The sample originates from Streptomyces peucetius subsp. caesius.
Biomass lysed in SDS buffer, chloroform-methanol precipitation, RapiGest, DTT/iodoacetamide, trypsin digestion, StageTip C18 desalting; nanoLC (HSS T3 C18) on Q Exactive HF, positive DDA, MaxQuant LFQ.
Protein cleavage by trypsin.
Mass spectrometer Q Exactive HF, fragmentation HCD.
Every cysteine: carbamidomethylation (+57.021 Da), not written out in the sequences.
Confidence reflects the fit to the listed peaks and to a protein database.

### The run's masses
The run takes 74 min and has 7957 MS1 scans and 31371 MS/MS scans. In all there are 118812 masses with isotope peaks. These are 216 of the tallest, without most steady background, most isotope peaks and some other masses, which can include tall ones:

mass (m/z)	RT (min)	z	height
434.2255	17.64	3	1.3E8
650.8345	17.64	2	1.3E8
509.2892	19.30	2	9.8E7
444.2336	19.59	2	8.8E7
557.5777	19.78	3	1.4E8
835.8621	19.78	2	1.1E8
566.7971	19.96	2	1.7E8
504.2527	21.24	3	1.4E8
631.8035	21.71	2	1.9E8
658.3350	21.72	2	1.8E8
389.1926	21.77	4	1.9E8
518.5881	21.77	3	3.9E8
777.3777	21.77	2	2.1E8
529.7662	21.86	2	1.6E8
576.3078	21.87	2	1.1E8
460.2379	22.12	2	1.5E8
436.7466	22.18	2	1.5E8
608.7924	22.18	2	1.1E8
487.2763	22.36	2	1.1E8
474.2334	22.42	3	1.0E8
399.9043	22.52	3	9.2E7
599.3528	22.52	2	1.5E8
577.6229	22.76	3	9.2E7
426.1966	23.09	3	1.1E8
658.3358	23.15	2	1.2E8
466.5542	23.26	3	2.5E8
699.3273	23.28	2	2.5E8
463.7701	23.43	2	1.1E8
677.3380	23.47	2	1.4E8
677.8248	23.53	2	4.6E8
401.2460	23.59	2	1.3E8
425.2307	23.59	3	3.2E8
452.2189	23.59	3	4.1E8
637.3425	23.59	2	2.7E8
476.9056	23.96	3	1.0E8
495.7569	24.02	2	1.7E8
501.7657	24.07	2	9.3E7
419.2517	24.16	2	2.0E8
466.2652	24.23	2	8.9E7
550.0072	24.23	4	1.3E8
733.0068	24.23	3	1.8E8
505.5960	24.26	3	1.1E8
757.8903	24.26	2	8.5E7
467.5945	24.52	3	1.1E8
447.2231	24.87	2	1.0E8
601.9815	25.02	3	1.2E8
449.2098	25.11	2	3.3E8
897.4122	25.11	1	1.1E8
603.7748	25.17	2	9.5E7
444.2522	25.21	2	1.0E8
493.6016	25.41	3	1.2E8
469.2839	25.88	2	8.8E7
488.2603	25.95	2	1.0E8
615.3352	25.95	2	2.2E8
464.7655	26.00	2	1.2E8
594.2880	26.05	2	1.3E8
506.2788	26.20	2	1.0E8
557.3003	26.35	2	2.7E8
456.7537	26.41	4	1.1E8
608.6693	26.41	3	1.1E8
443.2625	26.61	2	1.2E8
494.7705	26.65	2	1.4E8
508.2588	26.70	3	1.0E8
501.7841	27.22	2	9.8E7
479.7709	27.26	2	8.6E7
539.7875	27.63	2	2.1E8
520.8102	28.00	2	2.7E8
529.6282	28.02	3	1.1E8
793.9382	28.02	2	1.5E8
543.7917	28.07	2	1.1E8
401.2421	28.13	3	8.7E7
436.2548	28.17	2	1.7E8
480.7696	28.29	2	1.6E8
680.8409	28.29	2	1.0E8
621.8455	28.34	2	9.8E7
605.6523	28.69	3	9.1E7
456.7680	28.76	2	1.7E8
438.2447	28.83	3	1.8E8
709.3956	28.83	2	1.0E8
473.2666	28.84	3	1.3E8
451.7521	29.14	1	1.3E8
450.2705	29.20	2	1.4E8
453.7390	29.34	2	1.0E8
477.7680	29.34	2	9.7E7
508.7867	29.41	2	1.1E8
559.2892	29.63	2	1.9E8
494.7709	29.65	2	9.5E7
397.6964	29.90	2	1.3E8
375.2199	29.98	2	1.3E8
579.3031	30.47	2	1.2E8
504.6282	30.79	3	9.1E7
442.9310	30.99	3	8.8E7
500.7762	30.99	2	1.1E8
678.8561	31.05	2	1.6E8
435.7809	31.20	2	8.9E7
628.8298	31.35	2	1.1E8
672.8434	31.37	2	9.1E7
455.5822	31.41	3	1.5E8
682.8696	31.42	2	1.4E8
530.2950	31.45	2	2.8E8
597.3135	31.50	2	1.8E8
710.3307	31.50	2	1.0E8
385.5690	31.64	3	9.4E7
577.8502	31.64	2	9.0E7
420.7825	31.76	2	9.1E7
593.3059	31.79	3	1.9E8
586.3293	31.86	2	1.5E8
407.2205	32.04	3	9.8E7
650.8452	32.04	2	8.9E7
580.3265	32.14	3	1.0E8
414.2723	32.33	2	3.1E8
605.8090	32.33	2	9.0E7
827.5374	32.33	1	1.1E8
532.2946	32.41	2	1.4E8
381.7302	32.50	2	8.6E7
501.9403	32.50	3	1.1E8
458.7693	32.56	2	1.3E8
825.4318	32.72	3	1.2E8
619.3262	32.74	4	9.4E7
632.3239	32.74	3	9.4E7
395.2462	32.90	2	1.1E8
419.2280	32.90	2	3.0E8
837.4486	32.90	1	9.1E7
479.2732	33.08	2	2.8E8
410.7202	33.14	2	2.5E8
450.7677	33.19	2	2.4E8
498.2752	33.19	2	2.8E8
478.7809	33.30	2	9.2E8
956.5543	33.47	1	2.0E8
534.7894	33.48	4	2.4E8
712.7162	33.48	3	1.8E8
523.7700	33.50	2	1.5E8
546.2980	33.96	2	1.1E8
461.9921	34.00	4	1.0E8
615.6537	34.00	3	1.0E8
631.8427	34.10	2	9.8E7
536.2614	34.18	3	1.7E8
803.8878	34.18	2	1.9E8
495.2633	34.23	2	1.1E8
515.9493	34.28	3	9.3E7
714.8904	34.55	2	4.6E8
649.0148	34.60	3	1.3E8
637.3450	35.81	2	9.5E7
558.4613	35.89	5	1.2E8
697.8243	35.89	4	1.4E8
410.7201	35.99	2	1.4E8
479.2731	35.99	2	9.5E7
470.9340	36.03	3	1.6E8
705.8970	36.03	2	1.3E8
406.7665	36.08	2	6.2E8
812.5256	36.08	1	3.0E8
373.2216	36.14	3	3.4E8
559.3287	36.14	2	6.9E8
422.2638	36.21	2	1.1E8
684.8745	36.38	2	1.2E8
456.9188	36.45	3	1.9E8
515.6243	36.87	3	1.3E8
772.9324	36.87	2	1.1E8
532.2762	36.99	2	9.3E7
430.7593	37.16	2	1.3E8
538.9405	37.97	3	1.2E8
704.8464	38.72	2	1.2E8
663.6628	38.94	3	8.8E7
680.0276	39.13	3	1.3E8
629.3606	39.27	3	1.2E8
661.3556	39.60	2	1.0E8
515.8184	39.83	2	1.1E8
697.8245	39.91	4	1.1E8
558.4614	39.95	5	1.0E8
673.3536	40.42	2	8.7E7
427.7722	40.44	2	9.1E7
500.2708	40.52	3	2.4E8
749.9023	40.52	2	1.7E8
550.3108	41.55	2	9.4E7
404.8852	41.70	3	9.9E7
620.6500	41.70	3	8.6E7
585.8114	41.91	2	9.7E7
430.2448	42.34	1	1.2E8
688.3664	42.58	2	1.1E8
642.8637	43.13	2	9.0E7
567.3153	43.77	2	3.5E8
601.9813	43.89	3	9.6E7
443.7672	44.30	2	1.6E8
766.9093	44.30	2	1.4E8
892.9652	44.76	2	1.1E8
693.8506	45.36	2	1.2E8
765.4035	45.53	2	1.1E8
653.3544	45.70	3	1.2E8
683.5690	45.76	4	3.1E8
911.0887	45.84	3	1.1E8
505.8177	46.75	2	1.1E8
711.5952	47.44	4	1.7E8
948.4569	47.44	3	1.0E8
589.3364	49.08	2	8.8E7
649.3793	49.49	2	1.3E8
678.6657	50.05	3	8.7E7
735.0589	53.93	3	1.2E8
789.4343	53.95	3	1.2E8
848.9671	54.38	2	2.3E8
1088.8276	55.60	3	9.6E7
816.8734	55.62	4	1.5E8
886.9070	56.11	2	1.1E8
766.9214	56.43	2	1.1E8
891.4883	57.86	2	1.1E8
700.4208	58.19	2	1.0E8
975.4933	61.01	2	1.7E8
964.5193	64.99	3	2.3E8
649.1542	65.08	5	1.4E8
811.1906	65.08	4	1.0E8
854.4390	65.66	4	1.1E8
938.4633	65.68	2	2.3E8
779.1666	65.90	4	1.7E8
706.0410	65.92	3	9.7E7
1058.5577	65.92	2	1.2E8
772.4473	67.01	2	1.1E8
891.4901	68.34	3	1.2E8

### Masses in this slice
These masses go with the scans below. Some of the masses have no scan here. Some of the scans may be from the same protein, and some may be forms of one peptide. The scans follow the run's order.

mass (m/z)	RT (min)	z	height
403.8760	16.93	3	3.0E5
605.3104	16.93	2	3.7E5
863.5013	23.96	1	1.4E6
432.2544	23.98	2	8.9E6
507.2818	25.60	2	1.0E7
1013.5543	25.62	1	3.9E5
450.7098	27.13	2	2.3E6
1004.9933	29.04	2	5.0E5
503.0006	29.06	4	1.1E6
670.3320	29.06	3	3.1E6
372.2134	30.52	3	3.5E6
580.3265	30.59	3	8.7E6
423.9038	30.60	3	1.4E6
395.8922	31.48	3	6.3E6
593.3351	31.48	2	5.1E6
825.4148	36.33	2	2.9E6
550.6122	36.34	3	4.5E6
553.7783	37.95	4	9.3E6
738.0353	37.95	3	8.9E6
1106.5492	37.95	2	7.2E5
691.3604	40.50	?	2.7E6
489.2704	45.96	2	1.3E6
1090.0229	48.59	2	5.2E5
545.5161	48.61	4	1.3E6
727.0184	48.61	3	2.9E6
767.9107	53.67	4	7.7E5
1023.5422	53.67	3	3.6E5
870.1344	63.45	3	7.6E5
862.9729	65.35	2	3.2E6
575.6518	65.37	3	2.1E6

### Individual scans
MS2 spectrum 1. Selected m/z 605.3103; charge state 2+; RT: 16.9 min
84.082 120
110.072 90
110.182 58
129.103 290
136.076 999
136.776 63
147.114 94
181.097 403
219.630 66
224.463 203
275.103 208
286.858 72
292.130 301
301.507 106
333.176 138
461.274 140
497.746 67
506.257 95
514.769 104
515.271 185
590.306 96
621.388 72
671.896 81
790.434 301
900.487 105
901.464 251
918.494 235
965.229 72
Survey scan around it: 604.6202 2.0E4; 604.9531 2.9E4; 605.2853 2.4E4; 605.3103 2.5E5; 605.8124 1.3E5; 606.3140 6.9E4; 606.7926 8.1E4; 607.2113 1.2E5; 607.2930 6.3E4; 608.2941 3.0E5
Explained peaks: 147.11 y1+; 333.18 y3+; 461.27 y4+; 790.43 y7+; 918.49 y8+; 292.13 b2+; 129.10 y1-H2O+; 900.49 y8-H2O+; 901.46 y8-NH3+; 514.77 y9-H2O++; 515.27 y9-NH3++; 275.10 b2-NH3+; 84.08 immonium K-NH3; 136.08 immonium Y
Assignment: YQQSLEKGEK
ID confidence: 0.99

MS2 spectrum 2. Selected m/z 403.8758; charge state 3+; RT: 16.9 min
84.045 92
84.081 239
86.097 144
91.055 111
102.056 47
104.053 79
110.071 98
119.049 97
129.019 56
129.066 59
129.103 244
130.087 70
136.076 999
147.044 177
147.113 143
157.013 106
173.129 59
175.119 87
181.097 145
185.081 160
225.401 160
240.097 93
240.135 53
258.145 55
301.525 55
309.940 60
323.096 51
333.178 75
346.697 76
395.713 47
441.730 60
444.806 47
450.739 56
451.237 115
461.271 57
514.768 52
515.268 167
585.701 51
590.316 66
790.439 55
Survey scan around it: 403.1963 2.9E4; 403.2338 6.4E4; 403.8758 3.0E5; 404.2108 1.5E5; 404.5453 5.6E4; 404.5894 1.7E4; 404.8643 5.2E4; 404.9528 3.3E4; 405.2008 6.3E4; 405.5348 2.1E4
The same neutral mass as scan 1, at another charge and at about the same time. Shared peaks include scan 1's y1+, y3+, y4+ and y7+.
Explained peaks: 147.11 y1+; 333.18 y3+; 461.27 y4+; 590.32 y5+; 790.44 y7+; 395.71 y7++; 129.10 y1-H2O+; 130.09 y1-NH3+; 258.15 y2-H2O+; 450.74 y8-H2O++; 451.24 y8-NH3++; 514.77 y9-H2O++; 515.27 y9-NH3++; 84.05 immonium E-H2O; 84.08 immonium K-NH3; 86.10 immonium L/I; 102.06 immonium E; 136.08 immonium Y
Assignment: YQQSLEKGEK
ID confidence: 0.99

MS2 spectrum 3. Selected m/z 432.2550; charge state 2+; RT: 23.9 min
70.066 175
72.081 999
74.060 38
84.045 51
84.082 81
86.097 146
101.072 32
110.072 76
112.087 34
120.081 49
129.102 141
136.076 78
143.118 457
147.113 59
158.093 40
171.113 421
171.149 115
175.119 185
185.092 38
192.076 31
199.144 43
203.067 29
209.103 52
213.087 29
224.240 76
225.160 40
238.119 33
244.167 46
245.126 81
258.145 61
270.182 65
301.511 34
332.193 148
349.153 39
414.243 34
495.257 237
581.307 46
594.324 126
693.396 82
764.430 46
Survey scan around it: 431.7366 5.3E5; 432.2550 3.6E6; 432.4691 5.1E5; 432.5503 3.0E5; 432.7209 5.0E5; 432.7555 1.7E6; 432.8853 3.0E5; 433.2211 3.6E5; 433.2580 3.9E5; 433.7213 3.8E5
Explained peaks: 147.11 y1+; 332.19 y3+; 495.26 y4+; 594.32 y5+; 693.40 y6+; 764.43 y7+; 171.11 b2+; 270.18 b3+; 129.10 y1-H2O+; 258.15 y2-NH3+; 143.12 a2+; 171.15 internal-VV-CO; 199.14 internal-VV; 349.15 internal-YGQ; 72.08 immonium V; 84.05 immonium Q-NH3; 84.08 immonium K-NH3; 101.07 immonium Q; 136.08 immonium Y
Assignment: VAVVYGQK
ID confidence: 0.99
From: UPF0182 protein OGH68_24340 (OGH68_24340, A0ABY6II32)

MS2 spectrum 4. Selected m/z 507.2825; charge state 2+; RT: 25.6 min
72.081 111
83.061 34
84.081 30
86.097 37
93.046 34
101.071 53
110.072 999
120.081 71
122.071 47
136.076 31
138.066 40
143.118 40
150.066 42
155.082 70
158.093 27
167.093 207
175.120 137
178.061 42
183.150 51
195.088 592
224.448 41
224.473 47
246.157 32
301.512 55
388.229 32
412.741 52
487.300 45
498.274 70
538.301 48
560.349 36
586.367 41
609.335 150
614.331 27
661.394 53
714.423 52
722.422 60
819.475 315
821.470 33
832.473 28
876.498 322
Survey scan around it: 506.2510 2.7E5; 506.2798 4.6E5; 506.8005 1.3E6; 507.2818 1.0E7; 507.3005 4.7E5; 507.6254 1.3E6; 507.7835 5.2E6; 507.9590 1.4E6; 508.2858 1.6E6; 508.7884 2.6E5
Explained peaks: 175.12 y1+; 538.30 y4+; 609.34 y5+; 722.42 y6+; 819.48 y7+; 876.50 y8+; 195.09 b2+; 158.09 y1-NH3+; 167.09 a2+; 498.27 precursor-H2O++; 155.08 internal-GP; 72.08 immonium V; 86.10 immonium L/I; 110.07 immonium H; 136.08 immonium Y
Assignment: HGPIATYVR
ID confidence: 0.99
From: UPF0182 protein OGH68_24340 (OGH68_24340, A0ABY6II32)

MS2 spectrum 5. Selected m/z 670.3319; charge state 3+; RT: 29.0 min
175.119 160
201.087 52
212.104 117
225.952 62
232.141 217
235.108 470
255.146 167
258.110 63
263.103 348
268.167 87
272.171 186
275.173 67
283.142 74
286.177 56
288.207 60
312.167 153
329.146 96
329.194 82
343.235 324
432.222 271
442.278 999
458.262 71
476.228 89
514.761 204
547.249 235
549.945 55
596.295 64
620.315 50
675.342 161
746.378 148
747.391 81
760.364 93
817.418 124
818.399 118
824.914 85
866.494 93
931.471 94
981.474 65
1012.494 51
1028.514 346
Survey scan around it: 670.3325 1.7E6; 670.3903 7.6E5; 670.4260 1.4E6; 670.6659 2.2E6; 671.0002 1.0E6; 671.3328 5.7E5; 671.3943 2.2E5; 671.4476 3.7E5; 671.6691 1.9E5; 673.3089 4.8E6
Explained peaks: 175.12 y1+; 232.14 y2+; 432.22 y4+; 547.25 y5+; 675.34 y6+; 746.38 y7+; 817.42 y8+; 931.47 y9+; 1028.51 y10+; 514.76 y10++; 596.30 y11++; 760.36 y14++; 549.95 y15+++; 263.10 b2+; 818.40 b7+; 981.47 b8+; 824.91 b15++; 235.11 a2+; 201.09 internal-AE; 212.10 internal-PN; 258.11 internal-EQ; 283.14 internal-PNA; 329.15 internal-AEQ
Assignment: DFVKAEQYPNAAKDAEGR
ID confidence: 0.99

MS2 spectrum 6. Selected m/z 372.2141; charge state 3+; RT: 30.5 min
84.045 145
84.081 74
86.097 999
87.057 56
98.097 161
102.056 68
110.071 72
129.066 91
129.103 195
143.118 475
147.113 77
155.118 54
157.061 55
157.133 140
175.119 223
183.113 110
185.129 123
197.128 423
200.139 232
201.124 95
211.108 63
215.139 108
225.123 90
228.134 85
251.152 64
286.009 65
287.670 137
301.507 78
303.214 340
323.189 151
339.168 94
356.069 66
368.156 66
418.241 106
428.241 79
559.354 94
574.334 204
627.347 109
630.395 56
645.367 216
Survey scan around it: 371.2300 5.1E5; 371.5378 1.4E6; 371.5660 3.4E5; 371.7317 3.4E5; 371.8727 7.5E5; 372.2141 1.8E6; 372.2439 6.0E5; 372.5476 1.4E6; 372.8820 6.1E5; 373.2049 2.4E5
Explained peaks: 175.12 y1+; 303.21 y2+; 418.24 y3+; 574.33 y5+; 287.67 y5++; 645.37 y6+; 323.19 y6++; 428.24 y8-NH3++; 225.12 b2-H2O+; 339.17 b3-H2O+; 102.06 a1+; 215.14 a2+; 129.07 internal-AG; 157.13 internal-LA-CO; 185.13 internal-LA; 200.14 internal-LN-CO; 228.13 internal-LN; 84.05 immonium E-H2O; 84.08 immonium K-NH3; 86.10 immonium L/I; 87.06 immonium N
Assignment: ELNLAGVDKR
ID confidence: 0.99
From: UPF0182 protein OGH68_24340 (OGH68_24340, A0ABY6II32)

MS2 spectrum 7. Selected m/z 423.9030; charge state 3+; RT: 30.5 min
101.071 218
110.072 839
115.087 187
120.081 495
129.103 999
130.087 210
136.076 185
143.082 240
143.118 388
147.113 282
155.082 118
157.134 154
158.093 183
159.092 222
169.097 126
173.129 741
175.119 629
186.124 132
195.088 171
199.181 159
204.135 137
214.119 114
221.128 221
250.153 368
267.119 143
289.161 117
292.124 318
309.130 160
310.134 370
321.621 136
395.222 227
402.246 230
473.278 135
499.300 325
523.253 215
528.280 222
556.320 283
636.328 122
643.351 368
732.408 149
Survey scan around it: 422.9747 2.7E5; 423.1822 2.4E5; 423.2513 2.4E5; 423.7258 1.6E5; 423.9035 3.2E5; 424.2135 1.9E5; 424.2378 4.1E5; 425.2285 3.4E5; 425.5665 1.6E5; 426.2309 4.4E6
Explained peaks: 175.12 y1+; 289.16 y2+; 402.25 y3+; 499.30 y4+; 250.15 y4++; 556.32 y5+; 643.35 y6+; 186.12 b2+; 528.28 b6+; 158.09 y1-NH3+; 169.10 b2-NH3+
Assignment: GKGGIDVSGPLNR
ID confidence: 0.99
From: UPF0182 protein OGH68_24340 (OGH68_24340, A0ABY6II32)

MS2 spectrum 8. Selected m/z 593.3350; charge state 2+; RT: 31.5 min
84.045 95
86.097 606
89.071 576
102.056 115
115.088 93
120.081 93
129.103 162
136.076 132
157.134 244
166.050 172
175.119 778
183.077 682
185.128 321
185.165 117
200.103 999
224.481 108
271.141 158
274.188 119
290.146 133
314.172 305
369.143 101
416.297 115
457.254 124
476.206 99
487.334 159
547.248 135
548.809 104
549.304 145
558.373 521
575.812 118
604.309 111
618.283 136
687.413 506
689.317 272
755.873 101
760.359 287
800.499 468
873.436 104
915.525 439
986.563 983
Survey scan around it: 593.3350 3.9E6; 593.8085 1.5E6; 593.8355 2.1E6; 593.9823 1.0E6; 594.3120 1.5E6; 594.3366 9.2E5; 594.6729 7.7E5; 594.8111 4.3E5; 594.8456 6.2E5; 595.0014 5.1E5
Explained peaks: 175.12 y1+; 416.30 y3+; 487.33 y4+; 558.37 y5+; 687.41 y6+; 800.50 y7+; 915.53 y8+; 986.56 y9+; 200.10 b2+; 271.14 b3+; 548.81 y10-H2O++; 549.30 y10-NH3++; 183.08 b2-NH3+; 369.14 b4-NH3+; 157.13 internal-AL-CO; 185.13 internal-AL; 314.17 internal-LEA; 84.05 immonium E-H2O; 86.10 immonium L/I; 102.06 immonium E
Assignment: AQADLEAALKR
ID confidence: 0.99
From: UPF0182 protein OGH68_24340 (OGH68_24340, A0ABY6II32)

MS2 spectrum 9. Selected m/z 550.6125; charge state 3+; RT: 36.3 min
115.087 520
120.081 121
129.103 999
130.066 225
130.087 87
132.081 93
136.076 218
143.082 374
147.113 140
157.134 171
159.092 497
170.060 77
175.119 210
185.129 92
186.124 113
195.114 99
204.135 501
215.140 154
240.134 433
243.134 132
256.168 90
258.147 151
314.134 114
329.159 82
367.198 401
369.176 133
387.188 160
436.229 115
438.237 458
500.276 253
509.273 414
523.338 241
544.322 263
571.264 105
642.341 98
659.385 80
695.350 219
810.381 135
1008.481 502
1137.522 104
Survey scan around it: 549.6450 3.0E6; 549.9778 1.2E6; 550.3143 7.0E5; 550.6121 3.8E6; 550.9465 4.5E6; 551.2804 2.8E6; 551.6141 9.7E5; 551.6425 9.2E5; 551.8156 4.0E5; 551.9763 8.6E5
Explained peaks: 147.11 y1+; 204.14 y2+; 367.20 y3+; 438.24 y4+; 509.27 y5+; 695.35 y6+; 810.38 y7+; 1008.48 y9+; 1137.52 y10+; 143.08 b2+; 256.17 b3+; 642.34 b6+; 129.10 y1-H2O+; 130.09 y1-NH3+; 186.12 y2-H2O+; 115.09 a2+; 157.13 internal-AL-CO; 185.13 internal-AL; 215.14 internal-LE-CO; 240.13 internal-EK-H2O; 243.13 internal-LE; 258.15 internal-EK; 314.13 internal-PTD; 329.16 internal-WAA; 369.18 internal-EKE-H2O; 387.19 internal-EKE; 500.28 internal-LEKE; 136.08 immonium Y; 159.09 immonium W
Assignment: AALEKEPTDWAAYGK
ID confidence: 0.99
From: UPF0182 protein OGH68_24340 (OGH68_24340, A0ABY6II32)

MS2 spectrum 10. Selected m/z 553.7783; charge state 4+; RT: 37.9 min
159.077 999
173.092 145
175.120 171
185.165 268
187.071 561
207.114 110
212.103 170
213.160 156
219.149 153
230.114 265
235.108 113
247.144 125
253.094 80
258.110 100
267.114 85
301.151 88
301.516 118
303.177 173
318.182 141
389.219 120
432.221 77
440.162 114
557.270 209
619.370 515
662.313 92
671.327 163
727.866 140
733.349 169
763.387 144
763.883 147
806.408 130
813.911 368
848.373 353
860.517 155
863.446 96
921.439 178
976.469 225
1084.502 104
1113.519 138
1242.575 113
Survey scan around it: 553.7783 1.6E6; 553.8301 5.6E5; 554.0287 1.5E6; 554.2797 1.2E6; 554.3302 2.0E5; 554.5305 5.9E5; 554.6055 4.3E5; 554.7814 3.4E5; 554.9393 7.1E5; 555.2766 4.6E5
Explained peaks: 175.12 y1+; 303.18 y2+; 432.22 y3+; 662.31 y5+; 733.35 y6+; 848.37 y7+; 976.47 y8+; 557.27 y9++; 1242.58 y10+; 671.33 y11++; 727.87 y12++; 763.39 y13++; 813.91 y14++; 863.45 y15++; 187.07 b2+; 258.11 b3+; 159.08 a2+; 230.11 a3+; 173.09 internal-AT; 185.17 internal-IV-CO; 213.16 internal-IV; 301.15 internal-AATG; 763.88 y13++ isotope
Assignment: DAATGAVTAIVEHKDATEEQR
ID confidence: 0.99

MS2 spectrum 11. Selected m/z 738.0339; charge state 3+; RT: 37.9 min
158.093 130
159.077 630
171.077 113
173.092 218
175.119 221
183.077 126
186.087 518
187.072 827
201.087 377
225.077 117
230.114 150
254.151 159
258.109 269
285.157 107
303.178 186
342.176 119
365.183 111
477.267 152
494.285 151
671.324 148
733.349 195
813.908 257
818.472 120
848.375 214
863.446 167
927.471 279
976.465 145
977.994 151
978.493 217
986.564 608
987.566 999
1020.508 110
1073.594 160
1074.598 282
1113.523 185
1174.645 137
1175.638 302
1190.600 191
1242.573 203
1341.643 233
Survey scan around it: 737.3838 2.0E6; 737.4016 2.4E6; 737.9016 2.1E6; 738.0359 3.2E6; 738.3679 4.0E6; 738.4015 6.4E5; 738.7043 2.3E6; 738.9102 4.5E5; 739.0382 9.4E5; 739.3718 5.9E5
Same neutral mass as scan 10, in a different charge state and at about the same time. Shared peaks include that scan's y2+, y6+, y7+, y8+, y10+, y11++, y14++ and y15++.
Explained peaks: 175.12 y1+; 303.18 y2+; 733.35 y6+; 848.38 y7+; 976.47 y8+; 1113.52 y9+; 1242.57 y10+; 1341.64 y11+; 671.32 y11++; 813.91 y14++; 863.45 y15++; 927.47 y17++; 977.99 y18++; 187.07 b2+; 258.11 b3+; 158.09 y1-NH3+; 159.08 a2+; 230.11 a3+; 173.09 internal-AT; 978.49 y18++ isotope
Assignment: DAATGAVTAIVEHKDATEEQR
ID confidence: 0.99

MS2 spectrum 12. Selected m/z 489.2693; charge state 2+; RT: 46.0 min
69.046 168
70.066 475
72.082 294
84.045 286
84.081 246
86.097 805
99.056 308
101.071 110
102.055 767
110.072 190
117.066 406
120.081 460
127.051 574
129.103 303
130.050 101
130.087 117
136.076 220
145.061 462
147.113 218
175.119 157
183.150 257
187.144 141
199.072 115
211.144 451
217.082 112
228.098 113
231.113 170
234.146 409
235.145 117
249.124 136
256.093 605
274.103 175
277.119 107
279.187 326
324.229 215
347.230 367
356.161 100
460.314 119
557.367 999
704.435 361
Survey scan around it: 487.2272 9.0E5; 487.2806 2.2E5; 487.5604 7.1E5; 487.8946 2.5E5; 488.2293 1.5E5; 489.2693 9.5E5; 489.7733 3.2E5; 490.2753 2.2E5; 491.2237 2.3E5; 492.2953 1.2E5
Explained peaks: 147.11 y1+; 234.15 y2+; 347.23 y3+; 460.31 y4+; 557.37 y5+; 279.19 y5++; 704.44 y6+; 145.06 b2+; 274.10 b3+; 129.10 y1-H2O+; 130.09 y1-NH3+; 127.05 b2-H2O+; 256.09 b3-H2O+; 117.07 a2+; 183.15 internal-PL-CO; 199.07 internal-SE-H2O; 211.14 internal-PL; 217.08 internal-SE; 249.12 internal-EF-CO; 277.12 internal-EF; 324.23 internal-PLL; 70.07 immonium P; 84.05 immonium E-H2O; 84.08 immonium K-NH3; 86.10 immonium L/I; 102.06 immonium E; 120.08 immonium F
Assignment: GSEFPLLSK
ID confidence: 0.99
From: UPF0182 protein OGH68_24340 (OGH68_24340, A0ABY6II32)

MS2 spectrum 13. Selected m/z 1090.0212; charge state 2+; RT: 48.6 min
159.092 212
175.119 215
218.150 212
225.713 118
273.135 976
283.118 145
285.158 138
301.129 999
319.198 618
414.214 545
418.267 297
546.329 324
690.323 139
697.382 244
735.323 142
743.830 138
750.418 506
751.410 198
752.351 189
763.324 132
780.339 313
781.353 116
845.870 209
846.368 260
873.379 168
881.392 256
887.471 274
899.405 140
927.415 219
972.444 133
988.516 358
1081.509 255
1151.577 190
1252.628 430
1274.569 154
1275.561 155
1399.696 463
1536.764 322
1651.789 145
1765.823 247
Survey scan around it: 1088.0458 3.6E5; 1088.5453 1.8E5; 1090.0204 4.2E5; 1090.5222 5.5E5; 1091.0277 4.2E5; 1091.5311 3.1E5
Explained peaks: 218.15 y2+; 319.20 y3+; 418.27 y4+; 546.33 y6+; 750.42 y8+; 887.47 y9+; 988.52 y10+; 1151.58 y11+; 1252.63 y12+; 1399.70 y13+; 1536.76 y14+; 1651.79 y15+; 1765.82 y16+; 301.13 b2+; 414.21 b3+; 780.34 b6+; 927.42 b7+; 743.83 b12++; 845.87 b14++; 881.39 b15++; 283.12 b2-H2O+; 763.32 b6-NH3+; 1274.57 b10-H2O+; 1275.56 b10-NH3+; 735.32 b12-NH3++; 972.44 b17-H2O++; 273.14 a2+; 752.35 a6+; 1081.51 precursor-NH3++; 159.09 immonium W; 846.37 b14++ isotope
Assignment: NWINDHFTYTHGFGAVTAK
ID confidence: 0.99
From: UPF0182 protein OGH68_24340 (OGH68_24340, A0ABY6II32)

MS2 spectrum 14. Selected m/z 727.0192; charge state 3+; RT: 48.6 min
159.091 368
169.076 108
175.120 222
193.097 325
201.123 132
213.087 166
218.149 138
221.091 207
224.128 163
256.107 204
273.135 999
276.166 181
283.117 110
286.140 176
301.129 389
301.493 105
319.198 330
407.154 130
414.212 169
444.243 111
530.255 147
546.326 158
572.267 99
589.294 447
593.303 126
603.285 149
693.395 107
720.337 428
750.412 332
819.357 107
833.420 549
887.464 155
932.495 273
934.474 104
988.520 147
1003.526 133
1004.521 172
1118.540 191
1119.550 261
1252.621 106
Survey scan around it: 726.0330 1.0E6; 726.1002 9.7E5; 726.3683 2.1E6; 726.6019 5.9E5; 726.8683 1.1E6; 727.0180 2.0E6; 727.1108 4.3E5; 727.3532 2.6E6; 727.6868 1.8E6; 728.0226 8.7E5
The same neutral mass as scan 13, in a different charge state and at about the same time. Shared peaks include that scan's b3+, y2+, y3+, y6+, y8+, y9+, y10+ and y12+.
Explained peaks: 218.15 y2+; 319.20 y3+; 546.33 y6+; 693.40 y7+; 750.41 y8+; 887.46 y9+; 444.24 y9++; 988.52 y10+; 1252.62 y12+; 301.13 b2+; 414.21 b3+; 201.12 y2-NH3+; 283.12 b2-H2O+; 273.14 a2+; 159.09 immonium W
Assignment: NWINDHFTYTHGFGAVTAK
ID confidence: 0.99
From: UPF0182 protein OGH68_24340 (OGH68_24340, A0ABY6II32)

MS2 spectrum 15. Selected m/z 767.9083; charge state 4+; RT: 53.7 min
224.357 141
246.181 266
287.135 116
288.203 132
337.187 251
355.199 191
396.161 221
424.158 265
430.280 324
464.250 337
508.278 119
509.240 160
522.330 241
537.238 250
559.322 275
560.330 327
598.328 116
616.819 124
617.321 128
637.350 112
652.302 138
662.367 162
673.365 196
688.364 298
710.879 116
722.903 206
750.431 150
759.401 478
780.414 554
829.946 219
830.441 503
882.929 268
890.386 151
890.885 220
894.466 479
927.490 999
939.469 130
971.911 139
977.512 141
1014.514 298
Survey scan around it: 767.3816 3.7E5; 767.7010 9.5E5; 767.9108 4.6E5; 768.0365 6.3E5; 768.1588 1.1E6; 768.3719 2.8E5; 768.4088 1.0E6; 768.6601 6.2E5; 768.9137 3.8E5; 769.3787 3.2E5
Explained peaks: 288.20 y2+; 430.28 y4+; 559.32 y5+; 688.36 y6+; 759.40 y7+; 830.44 y8+; 927.49 y9+; 464.25 y9++; 1014.51 y10+; 287.14 b3+; 652.30 b6+; 616.82 b11++; 673.37 b12++; 722.90 b13++; 780.41 b14++; 829.95 b15++; 894.47 b16++; 355.20 internal-PGLS; 617.32 b11++ isotope
Assignment: SAQVEHPDRLVLVDVEPGLSPAAEEAALR
ID confidence: 0.99

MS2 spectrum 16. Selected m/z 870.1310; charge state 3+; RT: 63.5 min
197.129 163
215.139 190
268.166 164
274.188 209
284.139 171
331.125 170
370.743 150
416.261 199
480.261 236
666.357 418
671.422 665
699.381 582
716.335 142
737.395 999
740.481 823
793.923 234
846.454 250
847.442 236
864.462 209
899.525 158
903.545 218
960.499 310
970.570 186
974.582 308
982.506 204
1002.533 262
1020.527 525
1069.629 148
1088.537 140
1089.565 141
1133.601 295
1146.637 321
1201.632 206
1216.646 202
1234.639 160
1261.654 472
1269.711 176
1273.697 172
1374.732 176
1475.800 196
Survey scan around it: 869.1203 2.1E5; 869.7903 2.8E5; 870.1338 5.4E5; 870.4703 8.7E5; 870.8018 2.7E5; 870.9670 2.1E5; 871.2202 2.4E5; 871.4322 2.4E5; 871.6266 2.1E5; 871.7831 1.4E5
Explained peaks: 740.48 y7+; 370.74 y7++; 903.55 y8+; 974.58 y9+; 1146.64 y11+; 1261.65 y12+; 1374.73 y13+; 1475.80 y14+; 666.36 b6+; 737.40 b7+; 1020.53 b9+; 1133.60 b10+; 1234.64 b11+; 1002.53 b9-H2O+; 1216.65 b11-H2O+; 864.46 precursor-NH3+++; 197.13 internal-LT-H2O; 215.14 internal-LT; 268.17 internal-VAP; 284.14 internal-PW
Assignment: (pyro)-QRVEAVAPWLTIDGDAYPAVIGKR
ID confidence: 0.90
From: UPF0182 protein OGH68_24340 (OGH68_24340, A0ABY6II32)

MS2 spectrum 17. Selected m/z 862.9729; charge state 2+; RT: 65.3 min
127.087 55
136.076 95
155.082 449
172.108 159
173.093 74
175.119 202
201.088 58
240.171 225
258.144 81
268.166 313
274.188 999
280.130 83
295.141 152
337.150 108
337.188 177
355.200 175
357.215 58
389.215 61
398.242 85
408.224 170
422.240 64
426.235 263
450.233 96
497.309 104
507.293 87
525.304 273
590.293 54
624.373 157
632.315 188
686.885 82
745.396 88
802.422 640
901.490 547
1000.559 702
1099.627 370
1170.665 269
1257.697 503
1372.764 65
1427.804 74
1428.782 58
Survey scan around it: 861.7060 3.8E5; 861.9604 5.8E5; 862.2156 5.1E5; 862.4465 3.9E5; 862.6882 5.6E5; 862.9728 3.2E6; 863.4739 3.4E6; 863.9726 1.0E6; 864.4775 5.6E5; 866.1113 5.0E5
Explained peaks: 175.12 y1+; 274.19 y2+; 389.22 y3+; 632.32 y5+; 745.40 y6+; 802.42 y7+; 901.49 y8+; 1000.56 y9+; 1099.63 y10+; 1170.67 y11+; 1257.70 y12+; 1427.80 y14+; 201.09 b2+; 280.13 b3-H2O+; 337.15 b4-H2O+; 450.23 b5-H2O+; 173.09 a2+; 127.09 internal-PG-CO; 155.08 internal-PG; 258.14 internal-GLS; 268.17 internal-PGL; 355.20 internal-PGLS; 357.22 internal-SAVV; 426.24 internal-PGLSA; 525.30 internal-PGLSAV
Assignment: EAPGLSAVVVGLGWDVR
ID confidence: 0.99

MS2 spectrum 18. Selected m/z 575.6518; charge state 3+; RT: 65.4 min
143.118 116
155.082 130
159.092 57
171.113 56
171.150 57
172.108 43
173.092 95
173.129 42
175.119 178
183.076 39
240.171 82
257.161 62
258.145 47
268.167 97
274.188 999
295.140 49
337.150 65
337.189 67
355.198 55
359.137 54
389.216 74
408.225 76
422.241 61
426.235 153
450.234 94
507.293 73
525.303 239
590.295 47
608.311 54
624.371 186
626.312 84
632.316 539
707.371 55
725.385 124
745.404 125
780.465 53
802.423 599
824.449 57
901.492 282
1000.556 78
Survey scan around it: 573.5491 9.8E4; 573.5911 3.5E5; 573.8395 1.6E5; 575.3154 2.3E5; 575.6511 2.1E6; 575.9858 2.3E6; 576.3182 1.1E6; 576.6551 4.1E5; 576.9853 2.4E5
The same neutral mass as scan 17, at another charge and at about the same time. The peaks in common include that scan's y1+, y2+, y3+, y5+, y6+, y7+, y8+ and y9+.
Explained peaks: 175.12 y1+; 274.19 y2+; 389.22 y3+; 632.32 y5+; 745.40 y6+; 802.42 y7+; 901.49 y8+; 1000.56 y9+; 626.31 b7+; 725.39 b8+; 824.45 b9+; 257.16 y2-NH3+; 183.08 b2-H2O+; 337.15 b4-H2O+; 450.23 b5-H2O+; 608.31 b7-H2O+; 707.37 b8-H2O+; 173.09 a2+; 143.12 internal-GL-CO; 155.08 internal-PG; 171.11 internal-GL; 258.15 internal-GLS; 268.17 internal-PGL; 355.20 internal-PGLS; 359.14 internal-GWD; 426.24 internal-PGLSA; 525.30 internal-PGLSAV; 159.09 immonium W
Assignment: EAPGLSAVVVGLGWDVR
ID confidence: 0.99

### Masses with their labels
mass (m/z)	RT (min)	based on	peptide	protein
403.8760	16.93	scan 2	YQQSLEKGEK	-
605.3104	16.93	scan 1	YQQSLEKGEK	-
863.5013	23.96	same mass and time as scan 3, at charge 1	VAVVYGQK	UPF0182 protein OGH68_24340 (A0ABY6II32)
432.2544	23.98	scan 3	VAVVYGQK	UPF0182 protein OGH68_24340 (A0ABY6II32)
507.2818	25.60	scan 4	HGPIATYVR	UPF0182 protein OGH68_24340 (A0ABY6II32)
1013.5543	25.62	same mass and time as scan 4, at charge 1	HGPIATYVR	UPF0182 protein OGH68_24340 (A0ABY6II32)
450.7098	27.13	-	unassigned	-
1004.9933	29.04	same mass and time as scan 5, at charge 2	DFVKAEQYPNAAKDAEGR	-
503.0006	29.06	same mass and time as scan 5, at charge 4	DFVKAEQYPNAAKDAEGR	-
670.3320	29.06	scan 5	DFVKAEQYPNAAKDAEGR	-
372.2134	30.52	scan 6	ELNLAGVDKR	UPF0182 protein OGH68_24340 (A0ABY6II32)
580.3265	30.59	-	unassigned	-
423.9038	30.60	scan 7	GKGGIDVSGPLNR	UPF0182 protein OGH68_24340 (A0ABY6II32)
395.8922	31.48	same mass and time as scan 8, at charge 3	AQADLEAALKR	UPF0182 protein OGH68_24340 (A0ABY6II32)
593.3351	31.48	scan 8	AQADLEAALKR	UPF0182 protein OGH68_24340 (A0ABY6II32)
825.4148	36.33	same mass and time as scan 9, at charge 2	AALEKEPTDWAAYGK	UPF0182 protein OGH68_24340 (A0ABY6II32)
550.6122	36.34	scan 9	AALEKEPTDWAAYGK	UPF0182 protein OGH68_24340 (A0ABY6II32)
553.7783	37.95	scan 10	DAATGAVTAIVEHKDATEEQR	-
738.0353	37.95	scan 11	DAATGAVTAIVEHKDATEEQR	-
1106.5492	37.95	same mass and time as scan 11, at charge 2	DAATGAVTAIVEHKDATEEQR	-
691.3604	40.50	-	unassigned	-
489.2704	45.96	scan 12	GSEFPLLSK	UPF0182 protein OGH68_24340 (A0ABY6II32)
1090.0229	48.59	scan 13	NWINDHFTYTHGFGAVTAK	UPF0182 protein OGH68_24340 (A0ABY6II32)
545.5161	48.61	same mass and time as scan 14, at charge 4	NWINDHFTYTHGFGAVTAK	UPF0182 protein OGH68_24340 (A0ABY6II32)
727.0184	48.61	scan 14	NWINDHFTYTHGFGAVTAK	UPF0182 protein OGH68_24340 (A0ABY6II32)
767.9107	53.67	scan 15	SAQVEHPDRLVLVDVEPGLSPAAEEAALR	-
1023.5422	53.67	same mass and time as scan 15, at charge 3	SAQVEHPDRLVLVDVEPGLSPAAEEAALR	-
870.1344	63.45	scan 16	(pyro)-QRVEAVAPWLTIDGDAYPAVIGKR	UPF0182 protein OGH68_24340 (A0ABY6II32)
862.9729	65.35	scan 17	EAPGLSAVVVGLGWDVR	-
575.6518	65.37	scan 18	EAPGLSAVVVGLGWDVR	-

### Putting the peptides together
- Scans 3, 4, 6, 7, 8, 9, 12, 13, 14 and 16: 9 peptides of UPF0182 protein OGH68_24340 (OGH68_24340, A0ABY6II32). These scans cover residues 421-449, 516-528, 560-583, 800-808, 843-859 and 923-948 of its 988 residues.